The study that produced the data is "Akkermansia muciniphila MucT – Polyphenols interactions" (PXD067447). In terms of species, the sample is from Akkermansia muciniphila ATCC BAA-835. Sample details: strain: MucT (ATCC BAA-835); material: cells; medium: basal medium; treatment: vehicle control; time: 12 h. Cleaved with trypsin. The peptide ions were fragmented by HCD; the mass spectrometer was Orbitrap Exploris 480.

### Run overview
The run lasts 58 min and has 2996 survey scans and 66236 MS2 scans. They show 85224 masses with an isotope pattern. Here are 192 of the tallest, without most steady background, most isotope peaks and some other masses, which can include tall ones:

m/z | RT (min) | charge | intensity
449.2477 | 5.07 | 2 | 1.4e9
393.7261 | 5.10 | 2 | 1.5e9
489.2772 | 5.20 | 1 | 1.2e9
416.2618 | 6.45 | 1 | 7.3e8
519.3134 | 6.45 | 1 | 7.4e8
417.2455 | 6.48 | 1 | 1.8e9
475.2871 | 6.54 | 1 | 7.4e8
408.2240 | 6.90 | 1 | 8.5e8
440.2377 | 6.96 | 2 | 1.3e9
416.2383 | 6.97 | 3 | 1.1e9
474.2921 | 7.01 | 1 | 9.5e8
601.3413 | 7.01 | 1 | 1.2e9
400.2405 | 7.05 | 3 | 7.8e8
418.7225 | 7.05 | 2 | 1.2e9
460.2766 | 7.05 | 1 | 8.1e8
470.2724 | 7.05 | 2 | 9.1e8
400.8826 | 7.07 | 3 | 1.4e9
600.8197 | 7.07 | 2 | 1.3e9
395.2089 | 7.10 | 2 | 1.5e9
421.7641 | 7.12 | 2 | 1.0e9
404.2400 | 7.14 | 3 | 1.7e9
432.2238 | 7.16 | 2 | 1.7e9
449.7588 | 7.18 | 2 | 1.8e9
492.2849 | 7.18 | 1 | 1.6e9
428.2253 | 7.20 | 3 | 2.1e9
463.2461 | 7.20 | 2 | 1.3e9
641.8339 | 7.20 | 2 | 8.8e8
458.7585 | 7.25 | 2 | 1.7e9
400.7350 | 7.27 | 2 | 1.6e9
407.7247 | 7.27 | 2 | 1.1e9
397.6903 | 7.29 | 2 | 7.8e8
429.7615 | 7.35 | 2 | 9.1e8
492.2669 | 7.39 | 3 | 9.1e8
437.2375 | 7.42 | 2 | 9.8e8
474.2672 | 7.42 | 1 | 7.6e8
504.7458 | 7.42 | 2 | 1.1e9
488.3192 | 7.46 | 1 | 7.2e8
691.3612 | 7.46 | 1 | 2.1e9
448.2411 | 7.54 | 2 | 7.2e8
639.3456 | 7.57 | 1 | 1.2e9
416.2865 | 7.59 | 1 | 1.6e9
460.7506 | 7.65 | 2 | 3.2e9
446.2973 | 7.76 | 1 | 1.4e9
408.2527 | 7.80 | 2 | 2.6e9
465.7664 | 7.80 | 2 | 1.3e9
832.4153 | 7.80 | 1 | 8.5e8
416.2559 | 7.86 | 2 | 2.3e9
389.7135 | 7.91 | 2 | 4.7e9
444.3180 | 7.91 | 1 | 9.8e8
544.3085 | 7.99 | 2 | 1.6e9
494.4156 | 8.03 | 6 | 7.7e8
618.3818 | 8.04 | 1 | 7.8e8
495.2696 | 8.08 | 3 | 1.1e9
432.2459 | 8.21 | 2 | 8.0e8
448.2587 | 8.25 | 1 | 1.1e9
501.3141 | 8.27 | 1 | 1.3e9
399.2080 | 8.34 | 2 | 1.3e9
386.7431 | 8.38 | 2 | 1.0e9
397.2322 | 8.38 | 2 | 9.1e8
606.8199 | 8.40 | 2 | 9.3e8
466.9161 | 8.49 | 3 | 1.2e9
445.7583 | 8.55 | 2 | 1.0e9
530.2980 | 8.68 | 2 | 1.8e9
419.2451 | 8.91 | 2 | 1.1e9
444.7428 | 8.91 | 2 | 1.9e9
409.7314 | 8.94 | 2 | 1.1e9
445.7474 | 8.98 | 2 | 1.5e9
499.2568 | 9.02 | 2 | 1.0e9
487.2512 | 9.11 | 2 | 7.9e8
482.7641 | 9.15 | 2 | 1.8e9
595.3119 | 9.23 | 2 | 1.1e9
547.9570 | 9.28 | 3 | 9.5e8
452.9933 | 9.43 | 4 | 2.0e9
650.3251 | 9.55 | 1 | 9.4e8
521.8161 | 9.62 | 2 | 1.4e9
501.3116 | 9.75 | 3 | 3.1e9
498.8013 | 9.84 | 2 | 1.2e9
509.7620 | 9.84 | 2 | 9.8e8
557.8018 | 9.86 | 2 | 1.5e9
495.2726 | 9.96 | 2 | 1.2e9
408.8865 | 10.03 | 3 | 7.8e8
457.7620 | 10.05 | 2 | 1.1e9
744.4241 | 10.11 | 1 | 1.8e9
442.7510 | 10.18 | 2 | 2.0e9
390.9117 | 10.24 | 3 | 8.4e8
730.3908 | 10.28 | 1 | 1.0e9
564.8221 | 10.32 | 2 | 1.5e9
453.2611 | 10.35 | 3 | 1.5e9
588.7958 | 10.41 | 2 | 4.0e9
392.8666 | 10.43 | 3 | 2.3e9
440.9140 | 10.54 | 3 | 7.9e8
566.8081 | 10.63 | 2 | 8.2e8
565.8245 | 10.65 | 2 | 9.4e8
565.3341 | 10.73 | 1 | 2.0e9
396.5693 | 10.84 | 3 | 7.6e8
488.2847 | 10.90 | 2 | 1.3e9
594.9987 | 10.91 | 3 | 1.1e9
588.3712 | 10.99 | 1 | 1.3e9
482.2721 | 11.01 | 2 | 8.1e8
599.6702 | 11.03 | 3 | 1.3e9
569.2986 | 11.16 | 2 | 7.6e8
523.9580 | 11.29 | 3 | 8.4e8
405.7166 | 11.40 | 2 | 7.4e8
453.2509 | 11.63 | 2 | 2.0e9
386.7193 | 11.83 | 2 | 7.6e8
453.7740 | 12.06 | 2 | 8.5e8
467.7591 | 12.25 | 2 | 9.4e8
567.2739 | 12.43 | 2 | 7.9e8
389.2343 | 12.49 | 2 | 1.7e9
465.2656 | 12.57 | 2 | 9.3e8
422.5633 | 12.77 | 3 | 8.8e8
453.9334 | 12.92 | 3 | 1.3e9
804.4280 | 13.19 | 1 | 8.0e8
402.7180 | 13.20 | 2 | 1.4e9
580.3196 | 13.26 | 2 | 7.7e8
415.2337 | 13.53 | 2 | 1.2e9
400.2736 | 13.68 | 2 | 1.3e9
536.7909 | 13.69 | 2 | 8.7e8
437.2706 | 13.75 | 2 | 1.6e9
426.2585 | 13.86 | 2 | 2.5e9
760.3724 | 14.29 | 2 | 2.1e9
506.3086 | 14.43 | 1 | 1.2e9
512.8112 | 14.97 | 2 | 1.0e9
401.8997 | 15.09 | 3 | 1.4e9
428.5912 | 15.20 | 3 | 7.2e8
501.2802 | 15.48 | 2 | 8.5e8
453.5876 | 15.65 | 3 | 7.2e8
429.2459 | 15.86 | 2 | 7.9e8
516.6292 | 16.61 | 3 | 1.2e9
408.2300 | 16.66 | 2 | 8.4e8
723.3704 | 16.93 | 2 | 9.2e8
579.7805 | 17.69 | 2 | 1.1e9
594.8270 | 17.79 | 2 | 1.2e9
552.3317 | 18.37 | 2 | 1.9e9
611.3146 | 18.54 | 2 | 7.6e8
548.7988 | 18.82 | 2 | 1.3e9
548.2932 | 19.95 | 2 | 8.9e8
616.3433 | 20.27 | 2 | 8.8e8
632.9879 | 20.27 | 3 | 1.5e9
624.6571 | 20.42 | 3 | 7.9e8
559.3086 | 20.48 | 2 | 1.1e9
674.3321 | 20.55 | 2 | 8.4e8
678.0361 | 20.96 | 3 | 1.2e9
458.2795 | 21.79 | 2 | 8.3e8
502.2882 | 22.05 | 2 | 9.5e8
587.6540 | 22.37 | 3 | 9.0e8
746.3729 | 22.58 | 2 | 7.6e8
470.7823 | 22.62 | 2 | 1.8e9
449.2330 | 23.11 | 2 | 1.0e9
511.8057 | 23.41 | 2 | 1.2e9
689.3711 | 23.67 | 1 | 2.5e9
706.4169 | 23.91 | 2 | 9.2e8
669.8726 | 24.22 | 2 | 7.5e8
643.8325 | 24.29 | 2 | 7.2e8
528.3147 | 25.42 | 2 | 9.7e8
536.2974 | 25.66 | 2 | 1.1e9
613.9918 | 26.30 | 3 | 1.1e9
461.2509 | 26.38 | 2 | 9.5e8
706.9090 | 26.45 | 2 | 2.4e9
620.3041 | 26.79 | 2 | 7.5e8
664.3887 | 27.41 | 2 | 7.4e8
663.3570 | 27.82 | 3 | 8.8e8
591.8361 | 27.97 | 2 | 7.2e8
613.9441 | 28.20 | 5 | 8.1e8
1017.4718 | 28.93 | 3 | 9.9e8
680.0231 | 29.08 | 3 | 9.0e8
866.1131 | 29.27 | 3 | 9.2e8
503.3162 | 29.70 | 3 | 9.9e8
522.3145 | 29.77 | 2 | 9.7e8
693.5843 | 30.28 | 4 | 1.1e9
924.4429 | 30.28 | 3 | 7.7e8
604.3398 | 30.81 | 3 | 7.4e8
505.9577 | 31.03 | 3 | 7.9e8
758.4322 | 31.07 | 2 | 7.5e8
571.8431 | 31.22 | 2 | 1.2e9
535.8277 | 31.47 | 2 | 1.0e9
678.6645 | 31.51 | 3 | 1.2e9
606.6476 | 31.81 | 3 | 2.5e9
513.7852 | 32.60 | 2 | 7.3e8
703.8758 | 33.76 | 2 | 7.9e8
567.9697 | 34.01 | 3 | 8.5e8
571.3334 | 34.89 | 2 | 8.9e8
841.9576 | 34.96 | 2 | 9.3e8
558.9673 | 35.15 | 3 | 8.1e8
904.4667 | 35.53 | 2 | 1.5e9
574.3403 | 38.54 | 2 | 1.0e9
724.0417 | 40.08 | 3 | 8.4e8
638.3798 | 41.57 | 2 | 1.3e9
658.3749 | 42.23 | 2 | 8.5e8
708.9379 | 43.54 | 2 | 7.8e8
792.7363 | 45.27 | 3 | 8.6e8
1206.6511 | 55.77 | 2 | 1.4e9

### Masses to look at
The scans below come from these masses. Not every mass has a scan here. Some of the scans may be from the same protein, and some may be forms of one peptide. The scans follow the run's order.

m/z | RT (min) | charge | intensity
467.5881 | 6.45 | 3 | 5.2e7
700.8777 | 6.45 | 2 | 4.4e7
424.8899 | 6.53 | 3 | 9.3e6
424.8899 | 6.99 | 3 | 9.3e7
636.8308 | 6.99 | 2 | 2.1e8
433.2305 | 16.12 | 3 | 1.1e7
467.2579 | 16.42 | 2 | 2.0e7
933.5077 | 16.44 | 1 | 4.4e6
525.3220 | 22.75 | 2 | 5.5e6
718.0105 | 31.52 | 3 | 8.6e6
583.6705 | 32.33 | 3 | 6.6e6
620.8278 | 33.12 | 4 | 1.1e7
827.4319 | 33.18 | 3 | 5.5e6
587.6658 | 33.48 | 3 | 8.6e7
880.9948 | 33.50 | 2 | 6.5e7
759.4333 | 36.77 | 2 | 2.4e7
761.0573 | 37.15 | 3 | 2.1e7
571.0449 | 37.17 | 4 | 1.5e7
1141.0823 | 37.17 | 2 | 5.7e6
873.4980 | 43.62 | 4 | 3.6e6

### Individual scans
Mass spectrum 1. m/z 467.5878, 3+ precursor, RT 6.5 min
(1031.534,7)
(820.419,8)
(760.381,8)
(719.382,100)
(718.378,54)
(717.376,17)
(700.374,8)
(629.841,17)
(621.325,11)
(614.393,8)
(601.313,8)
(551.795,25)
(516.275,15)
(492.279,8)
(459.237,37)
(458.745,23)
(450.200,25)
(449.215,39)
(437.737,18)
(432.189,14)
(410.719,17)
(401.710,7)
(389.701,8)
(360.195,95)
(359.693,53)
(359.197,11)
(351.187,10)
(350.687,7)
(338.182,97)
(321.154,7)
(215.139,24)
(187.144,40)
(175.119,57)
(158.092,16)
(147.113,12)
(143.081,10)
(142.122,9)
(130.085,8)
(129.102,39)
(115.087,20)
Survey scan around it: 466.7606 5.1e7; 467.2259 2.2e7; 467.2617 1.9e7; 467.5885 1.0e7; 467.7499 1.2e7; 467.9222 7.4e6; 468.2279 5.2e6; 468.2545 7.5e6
Potential peptides:
#1 AAGVASGSGEPNKKK, 90%
Interpreted peaks: 147.113 y1; 614.393 y5; 1031.534 y10; 516.275 y10(2+); 551.795 y11(2+); 629.841 y13(2+); 143.081 b2; 129.102 y1-H2O; 130.085 y1-NH3; 621.325 y13-NH3(2+); 115.087 a2

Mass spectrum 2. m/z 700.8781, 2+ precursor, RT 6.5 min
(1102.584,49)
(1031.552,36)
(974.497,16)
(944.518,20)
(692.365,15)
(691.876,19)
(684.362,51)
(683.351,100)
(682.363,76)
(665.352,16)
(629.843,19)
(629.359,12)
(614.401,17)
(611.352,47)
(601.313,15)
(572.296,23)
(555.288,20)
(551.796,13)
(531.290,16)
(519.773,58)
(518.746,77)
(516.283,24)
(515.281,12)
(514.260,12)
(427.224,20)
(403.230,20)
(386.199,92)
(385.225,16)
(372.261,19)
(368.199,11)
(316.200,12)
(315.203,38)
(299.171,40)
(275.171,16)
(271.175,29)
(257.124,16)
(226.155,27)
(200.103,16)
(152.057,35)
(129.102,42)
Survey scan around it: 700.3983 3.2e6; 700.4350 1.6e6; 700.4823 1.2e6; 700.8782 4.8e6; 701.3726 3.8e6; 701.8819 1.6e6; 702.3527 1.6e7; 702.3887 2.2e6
Same neutral mass as scan 1, at another charge and at about the same time. Recurring here: scan 1's y5, y10, y10(2+), y11(2+) and y13(2+).
Potential peptides:
#1 AAGVASGSGEPNKKK, 99%
Interpreted peaks: 614.401 y5; 944.518 y9; 1031.552 y10; 516.283 y10(2+); 1102.584 y11; 551.796 y11(2+); 629.843 y13(2+); 665.352 y14(2+); 200.103 b3; 299.171 b4; 514.260 b7; 129.102 y1-H2O; 271.175 a4; 691.876 parent-H2O(2+); 692.365 parent-NH3(2+)

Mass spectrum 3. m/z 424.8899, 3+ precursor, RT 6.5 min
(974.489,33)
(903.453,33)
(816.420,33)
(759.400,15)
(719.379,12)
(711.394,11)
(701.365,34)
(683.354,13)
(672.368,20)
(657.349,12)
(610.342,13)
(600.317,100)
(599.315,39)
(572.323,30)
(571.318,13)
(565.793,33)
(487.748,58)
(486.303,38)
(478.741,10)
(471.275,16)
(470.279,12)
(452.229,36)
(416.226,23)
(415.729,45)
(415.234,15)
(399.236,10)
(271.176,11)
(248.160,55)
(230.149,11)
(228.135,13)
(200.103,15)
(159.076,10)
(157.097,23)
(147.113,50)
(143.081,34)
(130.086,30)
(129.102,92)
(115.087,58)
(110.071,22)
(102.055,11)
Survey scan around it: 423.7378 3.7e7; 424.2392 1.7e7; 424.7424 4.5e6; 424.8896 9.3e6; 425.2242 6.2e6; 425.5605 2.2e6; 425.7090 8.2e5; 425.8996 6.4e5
Relative to scan 1, the neutral mass is about 128.09 Da lighter. Recurring here: that scan's b2 and y1. Shifted by that mass, divided by the ion's charge: that scan's y5 to 486.303 (y4 here), y10 to 903.453 (y9 here), y10(2+) to 452.229 (y9(2+) here), y11(2+) to 487.748 (y10(2+) here), y13(2+) to 565.793 (y12(2+) here).
Potential peptides:
#1 AAGVASGSGEPNKK, 99%
Interpreted peaks: 147.113 y1; 486.303 y4; 672.368 y6; 759.400 y7; 816.420 y8; 903.453 y9; 452.229 y9(2+); 974.489 y10; 487.748 y10(2+); 565.793 y12(2+); 143.081 b2; 200.103 b3; 129.102 y1-H2O; 130.086 y1-NH3; 478.741 y10-H2O(2+); 115.087 a2; 157.097 internal GV; 159.076 internal AS; 228.135 internal AGV; 102.055 imm E

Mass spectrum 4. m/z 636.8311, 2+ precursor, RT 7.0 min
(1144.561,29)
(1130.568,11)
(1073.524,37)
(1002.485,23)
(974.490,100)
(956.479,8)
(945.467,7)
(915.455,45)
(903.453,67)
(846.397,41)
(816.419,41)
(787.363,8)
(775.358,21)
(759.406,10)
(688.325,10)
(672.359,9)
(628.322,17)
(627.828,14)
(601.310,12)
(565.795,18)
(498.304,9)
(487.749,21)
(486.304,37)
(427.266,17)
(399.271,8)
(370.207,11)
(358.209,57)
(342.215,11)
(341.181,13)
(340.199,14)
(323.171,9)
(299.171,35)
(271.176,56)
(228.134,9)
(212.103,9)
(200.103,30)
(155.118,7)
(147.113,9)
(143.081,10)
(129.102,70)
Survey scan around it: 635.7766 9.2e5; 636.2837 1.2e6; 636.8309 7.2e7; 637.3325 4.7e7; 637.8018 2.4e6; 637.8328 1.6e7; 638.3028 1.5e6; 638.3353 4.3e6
Potential peptides:
#1 KAAGVASGSGEPNK, 75%
#2 AAGVASGSGEPNKK, 25%
Another sequence also explains some of the peaks.
Interpreted peaks (top candidate): 147.113 y1; 358.209 y3; 688.325 y7; 775.358 y8; 846.397 y9; 945.467 y10; 1002.485 y11; 1073.524 y12; 1144.561 y13; 271.176 b3; 427.266 b5; 498.304 b6; 915.455 b11; 129.102 y1-H2O; 340.199 y3-H2O; 341.181 y3-NH3; 399.271 a5; 627.828 parent-H2O(2+); 628.322 parent-NH3(2+); 143.081 internal AA; 200.103 internal AAG; 212.103 internal PN; 228.134 internal AGV; 299.171 internal AAGV

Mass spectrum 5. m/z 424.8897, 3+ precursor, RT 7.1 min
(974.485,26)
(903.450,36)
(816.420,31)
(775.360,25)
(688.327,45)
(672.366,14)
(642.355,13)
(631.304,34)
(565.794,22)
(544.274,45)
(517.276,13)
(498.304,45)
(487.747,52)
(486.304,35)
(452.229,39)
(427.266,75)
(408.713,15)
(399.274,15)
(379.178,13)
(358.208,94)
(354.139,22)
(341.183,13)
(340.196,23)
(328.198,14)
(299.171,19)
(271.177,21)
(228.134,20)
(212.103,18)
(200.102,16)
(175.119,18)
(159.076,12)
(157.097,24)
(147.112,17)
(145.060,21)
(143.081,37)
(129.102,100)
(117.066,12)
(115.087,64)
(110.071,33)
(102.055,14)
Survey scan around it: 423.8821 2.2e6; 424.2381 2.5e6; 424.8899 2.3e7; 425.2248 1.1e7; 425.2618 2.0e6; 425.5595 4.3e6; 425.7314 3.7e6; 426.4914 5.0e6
Same precursor as scan 3. Shared peaks include that scan's y4, y6, y8, y9, y9(2+), y10, y10(2+) and y12(2+).
Potential peptides:
#1 AAGVASGSGEPNKK, 55%
#2 KAAGVASGSGEPNK, 35%
Another sequence also explains some of the peaks.
Interpreted peaks (top candidate): 147.112 y1; 486.304 y4; 672.366 y6; 816.420 y8; 408.713 y8(2+); 903.450 y9; 452.229 y9(2+); 974.485 y10; 487.747 y10(2+); 565.794 y12(2+); 143.081 b2; 200.102 b3; 299.171 b4; 129.102 y1-H2O; 115.087 a2; 271.177 a4; 228.134 internal AGV; 340.196 internal PNK; 102.055 imm E

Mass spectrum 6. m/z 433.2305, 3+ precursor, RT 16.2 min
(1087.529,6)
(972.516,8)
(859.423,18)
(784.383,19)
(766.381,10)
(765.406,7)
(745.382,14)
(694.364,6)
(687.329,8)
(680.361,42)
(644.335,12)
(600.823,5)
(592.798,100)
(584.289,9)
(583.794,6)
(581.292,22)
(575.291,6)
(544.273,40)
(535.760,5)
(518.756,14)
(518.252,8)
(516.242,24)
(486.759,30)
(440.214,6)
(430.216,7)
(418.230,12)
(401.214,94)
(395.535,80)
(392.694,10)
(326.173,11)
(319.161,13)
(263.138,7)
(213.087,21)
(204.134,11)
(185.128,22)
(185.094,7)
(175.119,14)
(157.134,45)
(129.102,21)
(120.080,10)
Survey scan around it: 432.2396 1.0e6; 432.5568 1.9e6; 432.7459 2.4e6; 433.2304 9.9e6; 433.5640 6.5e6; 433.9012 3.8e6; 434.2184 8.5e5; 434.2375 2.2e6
Potential peptides:
#1 LPDLNTKDPER, 99%
Interpreted peaks: 175.119 y1; 401.214 y3; 516.242 y4; 644.335 y5; 745.382 y6; 859.423 y7; 430.216 y7(2+); 972.516 y8; 486.759 y8(2+); 1087.529 y9; 544.273 y9(2+); 592.798 y10(2+); 395.535 y10(3+); 326.173 b3; 535.760 y9-NH3(2+); 583.794 y10-H2O(2+); 584.289 y10-NH3(2+); 765.406 b7-NH3; 185.094 internal PD-CO; 213.087 internal PD; 440.214 internal PDLN

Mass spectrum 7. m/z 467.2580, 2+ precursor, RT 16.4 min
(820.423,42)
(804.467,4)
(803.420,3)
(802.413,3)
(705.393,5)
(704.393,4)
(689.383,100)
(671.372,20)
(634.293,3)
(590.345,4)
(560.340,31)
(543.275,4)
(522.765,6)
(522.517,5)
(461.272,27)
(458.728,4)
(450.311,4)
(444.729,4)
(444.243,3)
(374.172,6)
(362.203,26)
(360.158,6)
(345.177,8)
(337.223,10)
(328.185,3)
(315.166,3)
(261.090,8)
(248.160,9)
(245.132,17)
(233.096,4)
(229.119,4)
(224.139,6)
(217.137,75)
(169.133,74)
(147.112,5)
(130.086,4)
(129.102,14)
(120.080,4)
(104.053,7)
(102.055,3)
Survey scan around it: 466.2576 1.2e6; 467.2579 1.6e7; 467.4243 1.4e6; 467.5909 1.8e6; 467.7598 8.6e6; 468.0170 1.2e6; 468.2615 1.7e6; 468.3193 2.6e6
Potential peptides:
#1 LMEVVNTK, 99%
Interpreted peaks: 147.112 y1; 248.160 y2; 362.203 y3; 461.272 y4; 560.340 y5; 689.383 y6; 820.423 y7; 245.132 b2; 374.172 b3; 129.102 y1-H2O; 130.086 y1-NH3; 345.177 y3-NH3; 444.243 y4-NH3; 671.372 y6-H2O; 802.413 y7-H2O; 217.137 a2; 229.119 internal EV; 233.096 internal ME-CO; 261.090 internal ME; 315.166 internal VNT; 328.185 internal EVV; 360.158 internal MEV; 102.055 imm E; 104.053 imm M

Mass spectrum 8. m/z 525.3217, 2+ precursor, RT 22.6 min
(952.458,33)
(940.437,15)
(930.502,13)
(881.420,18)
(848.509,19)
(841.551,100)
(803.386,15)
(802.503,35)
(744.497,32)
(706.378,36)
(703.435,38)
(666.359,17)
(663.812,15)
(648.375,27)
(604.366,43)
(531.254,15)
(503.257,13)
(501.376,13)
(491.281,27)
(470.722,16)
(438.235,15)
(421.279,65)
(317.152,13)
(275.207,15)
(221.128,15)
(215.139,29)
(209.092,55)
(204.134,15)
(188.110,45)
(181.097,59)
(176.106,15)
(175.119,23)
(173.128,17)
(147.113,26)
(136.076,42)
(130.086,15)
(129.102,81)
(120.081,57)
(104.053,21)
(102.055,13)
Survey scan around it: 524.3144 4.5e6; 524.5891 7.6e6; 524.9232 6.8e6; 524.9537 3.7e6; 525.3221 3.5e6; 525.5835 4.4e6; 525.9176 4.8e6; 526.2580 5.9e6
Potential peptides:
#1 [-17.0265]-QPPGSVLLKK, 99%
Interpreted peaks: 147.113 y1; 275.207 y2; 501.376 y4; 744.497 y7; 841.551 y8; 421.279 y8(2+); 209.092 b2; 129.102 y1-H2O; 130.086 y1-NH3; 531.254 b6-H2O; 181.097 a2; 438.235 internal PPGSV
Probable co-eluting peptide: LENDEGIVVLSKEK, charge 3, m/z 524.95; its peaks: 491.281 y4; 604.366 y5; 703.435 y6; 802.503 y7

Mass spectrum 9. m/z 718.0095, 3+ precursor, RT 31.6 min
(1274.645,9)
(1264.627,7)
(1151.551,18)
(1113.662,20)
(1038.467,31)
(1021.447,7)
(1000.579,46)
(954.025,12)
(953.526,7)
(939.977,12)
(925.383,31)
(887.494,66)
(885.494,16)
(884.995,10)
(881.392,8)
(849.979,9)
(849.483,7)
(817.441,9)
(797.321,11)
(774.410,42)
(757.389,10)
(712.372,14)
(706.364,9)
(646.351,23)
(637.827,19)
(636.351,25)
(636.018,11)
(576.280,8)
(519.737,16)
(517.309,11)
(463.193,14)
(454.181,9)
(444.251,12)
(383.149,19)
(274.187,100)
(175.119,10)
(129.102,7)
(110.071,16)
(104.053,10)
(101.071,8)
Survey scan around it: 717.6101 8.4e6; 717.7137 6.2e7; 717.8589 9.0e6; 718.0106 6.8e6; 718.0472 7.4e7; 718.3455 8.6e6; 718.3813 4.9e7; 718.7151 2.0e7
Potential peptides:
#1 DGENCFVIPEAAPHLSPEAR, 60%
Interpreted peaks: 175.119 y1; 1274.645 y12; 637.827 y12(2+); 817.441 y15(2+); 110.071 imm H

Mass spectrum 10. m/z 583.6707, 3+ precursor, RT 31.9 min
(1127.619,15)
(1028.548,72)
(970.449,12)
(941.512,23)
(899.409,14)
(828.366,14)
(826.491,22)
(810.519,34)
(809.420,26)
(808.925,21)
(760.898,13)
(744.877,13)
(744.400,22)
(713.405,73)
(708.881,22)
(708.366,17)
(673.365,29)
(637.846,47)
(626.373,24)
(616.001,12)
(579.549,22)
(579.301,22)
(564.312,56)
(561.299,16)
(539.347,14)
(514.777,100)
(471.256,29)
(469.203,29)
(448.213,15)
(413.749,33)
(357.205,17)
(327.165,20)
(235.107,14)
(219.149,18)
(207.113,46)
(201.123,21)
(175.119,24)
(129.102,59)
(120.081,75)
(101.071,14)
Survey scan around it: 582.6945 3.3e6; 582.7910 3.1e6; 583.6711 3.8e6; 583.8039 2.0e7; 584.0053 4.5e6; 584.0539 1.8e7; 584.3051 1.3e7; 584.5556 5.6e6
Potential peptides:
#1 SFSFITKQPPGSVLLK, 60%
Interpreted peaks: 810.519 y8; 235.107 b2; 469.203 b4; 129.102 y1-H2O; 207.113 a2; 101.071 imm Q; 120.081 imm F
Probable co-eluting peptide: QSGVDTKEAAAFVSDISSHVKR, charge 4, m/z 583.80; its peaks: 175.119 y1; 626.373 y5; 713.405 y6; 826.491 y7; 941.512 y8; 1028.548 y9; 1127.619 y10

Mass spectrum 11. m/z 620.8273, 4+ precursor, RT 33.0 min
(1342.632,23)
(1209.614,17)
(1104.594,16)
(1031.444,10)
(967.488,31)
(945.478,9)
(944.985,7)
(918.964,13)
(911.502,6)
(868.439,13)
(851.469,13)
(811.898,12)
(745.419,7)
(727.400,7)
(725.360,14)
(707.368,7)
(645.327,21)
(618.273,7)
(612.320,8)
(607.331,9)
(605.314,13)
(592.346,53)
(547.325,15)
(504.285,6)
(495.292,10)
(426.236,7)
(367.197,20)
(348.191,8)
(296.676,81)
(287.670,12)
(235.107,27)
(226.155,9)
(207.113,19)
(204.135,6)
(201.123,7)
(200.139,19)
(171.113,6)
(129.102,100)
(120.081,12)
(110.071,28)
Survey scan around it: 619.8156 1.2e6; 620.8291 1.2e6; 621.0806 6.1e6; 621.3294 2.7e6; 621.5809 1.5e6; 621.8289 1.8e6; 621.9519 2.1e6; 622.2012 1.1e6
Potential peptides:
#1 AKSFLPTIFEHPYEIDPKYGK, 99%
Interpreted peaks: 204.135 y2; 367.197 y3; 495.292 y4; 592.346 y5; 296.676 y5(2+); 707.368 y6; 1209.614 y10; 605.314 y10(2+); 811.898 y13(2+); 868.439 y14(2+); 918.964 y15(2+); 967.488 y16(2+); 645.327 y16(3+); 200.139 b2; 547.325 b5; 745.419 b7; 944.985 b16(2+); 129.102 y1-H2O; 207.113 internal SF-CO; 226.155 internal PK; 235.107 internal SF; 348.191 internal SFL; 618.273 internal PYEID; 725.360 internal PTIFEH; 110.071 imm H; 120.081 imm F

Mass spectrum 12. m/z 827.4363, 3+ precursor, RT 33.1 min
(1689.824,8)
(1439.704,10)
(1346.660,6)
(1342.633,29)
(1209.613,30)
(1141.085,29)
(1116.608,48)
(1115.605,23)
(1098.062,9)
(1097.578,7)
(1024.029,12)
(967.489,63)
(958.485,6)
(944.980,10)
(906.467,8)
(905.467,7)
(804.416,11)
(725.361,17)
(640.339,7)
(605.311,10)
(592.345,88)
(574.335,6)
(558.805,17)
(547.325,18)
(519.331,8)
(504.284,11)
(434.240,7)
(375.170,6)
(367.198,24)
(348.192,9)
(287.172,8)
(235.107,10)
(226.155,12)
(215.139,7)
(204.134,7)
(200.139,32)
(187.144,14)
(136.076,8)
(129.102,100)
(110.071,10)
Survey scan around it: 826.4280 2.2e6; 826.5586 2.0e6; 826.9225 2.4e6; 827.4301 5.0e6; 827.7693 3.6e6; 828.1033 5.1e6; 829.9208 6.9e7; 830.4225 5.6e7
The same neutral mass as scan 11, in a different charge state and at about the same time. The peaks in common include that scan's b5, b16(2+), y2, y3, y5, y10, y10(2+) and y16(2+).
Potential peptides:
#1 AKSFLPTIFEHPYEIDPKYGK, 90%
Interpreted peaks: 204.134 y2; 367.198 y3; 592.345 y5; 1209.613 y10; 605.311 y10(2+); 967.489 y16(2+); 1024.029 y17(2+); 1141.085 y19(2+); 200.139 b2; 287.172 b3; 434.240 b4; 547.325 b5; 944.980 b16(2+); 129.102 y1-H2O; 958.485 y16-H2O(2+); 1116.608 b10-H2O; 558.805 b10-H2O(2+); 519.331 a5; 187.144 internal TI-CO; 215.139 internal TI; 226.155 internal PK; 235.107 internal SF; 348.192 internal SFL; 725.361 internal PTIFEH; 110.071 imm H; 136.076 imm Y

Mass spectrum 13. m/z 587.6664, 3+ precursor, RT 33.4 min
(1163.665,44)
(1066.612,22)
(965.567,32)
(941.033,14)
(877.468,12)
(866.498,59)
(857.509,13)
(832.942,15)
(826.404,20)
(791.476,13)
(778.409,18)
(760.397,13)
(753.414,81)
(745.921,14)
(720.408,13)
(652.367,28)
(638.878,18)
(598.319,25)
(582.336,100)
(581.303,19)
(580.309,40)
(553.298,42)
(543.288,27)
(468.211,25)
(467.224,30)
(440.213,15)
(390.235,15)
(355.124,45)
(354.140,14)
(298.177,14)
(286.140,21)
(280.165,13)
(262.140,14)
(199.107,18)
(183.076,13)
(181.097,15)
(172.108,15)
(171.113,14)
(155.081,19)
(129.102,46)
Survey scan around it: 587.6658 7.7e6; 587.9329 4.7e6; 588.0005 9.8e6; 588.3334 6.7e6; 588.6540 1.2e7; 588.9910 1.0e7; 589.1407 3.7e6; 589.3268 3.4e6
Potential peptides:
#1 QAGDLLPTVITVYKDK, 99%
Interpreted peaks: 262.140 y2; 390.235 y3; 553.298 y4; 652.367 y5; 753.414 y6; 866.498 y7; 965.567 y8; 1066.612 y9; 1163.665 y10; 582.336 y10(2+); 638.878 y11(2+); 598.319 b6; 129.102 y1-H2O; 183.076 b2-NH3; 354.140 b4-H2O; 355.124 b4-NH3; 467.224 b5-H2O; 468.211 b5-NH3; 580.309 b6-H2O; 778.409 b8-H2O; 172.108 a2; 171.113 internal PT-CO; 181.097 internal PT-H2O; 199.107 internal PT; 280.165 internal PTV-H2O; 286.140 internal GDL; 298.177 internal PTV

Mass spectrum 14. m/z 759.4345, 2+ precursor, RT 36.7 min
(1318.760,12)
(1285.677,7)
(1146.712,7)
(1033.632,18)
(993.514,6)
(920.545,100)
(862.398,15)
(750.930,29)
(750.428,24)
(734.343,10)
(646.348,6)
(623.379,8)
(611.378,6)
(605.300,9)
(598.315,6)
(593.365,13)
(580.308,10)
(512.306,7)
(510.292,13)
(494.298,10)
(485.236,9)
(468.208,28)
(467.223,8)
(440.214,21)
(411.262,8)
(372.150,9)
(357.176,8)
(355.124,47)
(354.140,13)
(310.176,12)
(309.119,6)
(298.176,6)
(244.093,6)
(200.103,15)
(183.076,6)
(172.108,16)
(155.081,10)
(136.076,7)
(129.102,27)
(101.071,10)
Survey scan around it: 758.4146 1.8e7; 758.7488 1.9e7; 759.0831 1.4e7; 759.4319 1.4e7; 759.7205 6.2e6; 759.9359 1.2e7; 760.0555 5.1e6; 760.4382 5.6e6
Relative to scan 13, this peptide measures about 243.12 Da lighter. Shared peaks include scan 13's b6. Moved by the same mass: scan 13's y4 to 310.176 (y2 here), y6 to 510.292 (y4 here), y7 to 623.379 (y5 here), y10 to 920.545 (y8 here).
Potential peptides:
#1 QAGDLLPTVITVYK, 99%
Interpreted peaks: 310.176 y2; 510.292 y4; 623.379 y5; 920.545 y8; 1033.632 y9; 1146.712 y10; 1318.760 y12; 200.103 b2; 372.150 b4; 485.236 b5; 598.315 b6; 129.102 y1-H2O; 183.076 b2-NH3; 354.140 b4-H2O; 355.124 b4-NH3; 467.223 b5-H2O; 468.208 b5-NH3; 580.308 b6-H2O; 101.071 a1; 172.108 a2; 750.428 parent-H2O(2+); 244.093 internal AGD; 298.176 internal PTV; 357.176 internal AGDL; 411.262 internal LPTV; 512.306 internal PTVIT; 611.378 internal PTVITV; 136.076 imm Y; 750.930 parent-H2O(2+) 13C

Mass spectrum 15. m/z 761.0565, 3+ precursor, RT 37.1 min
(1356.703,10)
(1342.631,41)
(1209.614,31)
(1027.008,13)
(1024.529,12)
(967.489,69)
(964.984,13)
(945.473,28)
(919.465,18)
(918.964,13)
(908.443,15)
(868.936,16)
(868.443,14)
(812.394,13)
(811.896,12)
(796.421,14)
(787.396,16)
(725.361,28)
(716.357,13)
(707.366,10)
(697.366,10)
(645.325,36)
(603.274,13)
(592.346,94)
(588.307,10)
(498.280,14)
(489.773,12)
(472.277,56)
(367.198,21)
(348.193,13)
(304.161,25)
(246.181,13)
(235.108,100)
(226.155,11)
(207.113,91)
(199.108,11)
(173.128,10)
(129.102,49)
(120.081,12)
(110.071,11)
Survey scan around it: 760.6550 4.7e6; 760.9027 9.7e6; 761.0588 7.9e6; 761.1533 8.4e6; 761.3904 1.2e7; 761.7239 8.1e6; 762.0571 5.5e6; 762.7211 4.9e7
Against scan 11, the neutral mass is about 199.13 Da lighter. Recurring here: that scan's y5, y6, y10, y13(2+), y14(2+), y15(2+), y16(2+) and y16(3+). Moved by the same mass: that scan's b5 to 348.193 (b3 here).
Potential peptides:
#1 SFLPTIFEHPYEIDPKYGK, 99%
Interpreted peaks: 367.198 y3; 592.346 y5; 707.366 y6; 1209.614 y10; 811.896 y13(2+); 868.443 y14(2+); 918.964 y15(2+); 967.489 y16(2+); 645.325 y16(3+); 235.108 b2; 348.193 b3; 129.102 y1-H2O; 207.113 a2; 199.108 internal PT; 226.155 internal PK; 588.307 internal PTIFE; 725.361 internal PTIFEH; 110.071 imm H; 120.081 imm F; 812.394 y13(2+) 13C; 919.465 y15(2+) 13C

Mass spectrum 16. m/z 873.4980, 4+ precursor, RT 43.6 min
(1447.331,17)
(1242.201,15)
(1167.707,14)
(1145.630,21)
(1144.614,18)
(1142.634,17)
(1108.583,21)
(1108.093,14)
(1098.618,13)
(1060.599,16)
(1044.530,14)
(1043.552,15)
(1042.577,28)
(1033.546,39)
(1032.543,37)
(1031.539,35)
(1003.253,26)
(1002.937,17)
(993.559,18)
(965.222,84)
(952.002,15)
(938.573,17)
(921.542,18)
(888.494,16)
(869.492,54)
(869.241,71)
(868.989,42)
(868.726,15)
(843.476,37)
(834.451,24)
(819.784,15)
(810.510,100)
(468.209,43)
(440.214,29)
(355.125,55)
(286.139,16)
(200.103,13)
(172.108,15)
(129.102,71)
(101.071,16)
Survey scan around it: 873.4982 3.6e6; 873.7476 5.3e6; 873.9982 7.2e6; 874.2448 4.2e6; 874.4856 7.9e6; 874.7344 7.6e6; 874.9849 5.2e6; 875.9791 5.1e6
Potential peptides:
#1 QAGDLLPTVITVYKDKSFSFITKQPPGSVLLK, 90%
Interpreted peaks: 810.510 y8; 938.573 y9; 1167.707 y11; 1060.599 y19(2+); 1242.201 y22(2+); 1447.331 y26(2+); 965.222 y26(3+); 200.103 b2; 1032.543 b19(2+); 129.102 y1-H2O; 921.542 y9-NH3; 355.125 b4-NH3; 468.209 b5-NH3; 101.071 a1; 172.108 a2; 868.989 parent-H2O(4+); 869.241 parent-NH3(4+); 286.139 internal GDL; 869.492 parent-NH3(4+) 13C

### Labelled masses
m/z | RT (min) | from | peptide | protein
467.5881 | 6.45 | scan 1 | AAGVASGSGEPNKKK | rplK
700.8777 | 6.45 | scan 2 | AAGVASGSGEPNKKK | rplK
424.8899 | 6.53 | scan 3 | AAGVASGSGEPNKK | rplK
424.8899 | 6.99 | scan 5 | AAGVASGSGEPNKK (uncertain) | rplK, if the peptide is right
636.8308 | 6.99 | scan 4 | KAAGVASGSGEPNK (uncertain) | rplK, if the peptide is right
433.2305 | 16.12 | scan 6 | LPDLNTKDPER | rplK
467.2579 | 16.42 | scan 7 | LMEVVNTK | rplK
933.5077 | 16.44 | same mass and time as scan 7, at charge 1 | LMEVVNTK | rplK
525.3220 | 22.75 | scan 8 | [-17.0265]-QPPGSVLLKK | rplK
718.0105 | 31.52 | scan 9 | DGENCFVIPEAAPHLSPEAR (uncertain) | a variant or close relative of Alpha-glucan phosphorylase (B2UMC9), if the peptide is right
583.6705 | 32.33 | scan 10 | SFSFITKQPPGSVLLK (uncertain) | rplK, if the peptide is right
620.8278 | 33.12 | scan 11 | AKSFLPTIFEHPYEIDPKYGK | Alpha-glucan phosphorylase (B2UMC9)
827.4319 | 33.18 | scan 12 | AKSFLPTIFEHPYEIDPKYGK | Alpha-glucan phosphorylase (B2UMC9)
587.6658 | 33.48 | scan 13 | QAGDLLPTVITVYKDK | rplK
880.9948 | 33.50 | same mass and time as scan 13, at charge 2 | QAGDLLPTVITVYKDK | rplK
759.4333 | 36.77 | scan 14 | QAGDLLPTVITVYK | rplK
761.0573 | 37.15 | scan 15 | SFLPTIFEHPYEIDPKYGK | Alpha-glucan phosphorylase (B2UMC9)
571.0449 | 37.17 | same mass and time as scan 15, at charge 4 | SFLPTIFEHPYEIDPKYGK | Alpha-glucan phosphorylase (B2UMC9)
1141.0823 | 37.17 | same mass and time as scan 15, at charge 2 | SFLPTIFEHPYEIDPKYGK | Alpha-glucan phosphorylase (B2UMC9)
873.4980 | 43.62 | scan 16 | QAGDLLPTVITVYKDKSFSFITKQPPGSVLLK | rplK

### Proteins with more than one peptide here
- Scans 1, 2, 3, 6, 7, 8, 13, 14 and 16: 8 peptides of Large ribosomal subunit protein uL11 (rplK, B2UQY6). These scans cover residues 49-96 and 105-123 of its 142 residues. Scans 4, 5 and 10 may belong here too.
- Scans 11, 12 and 15: 2 peptides of Alpha-glucan phosphorylase (Amuc_0235, B2UMC9). These scans cover residues 2-22 of its 554 residues. Scan 9 may belong here too.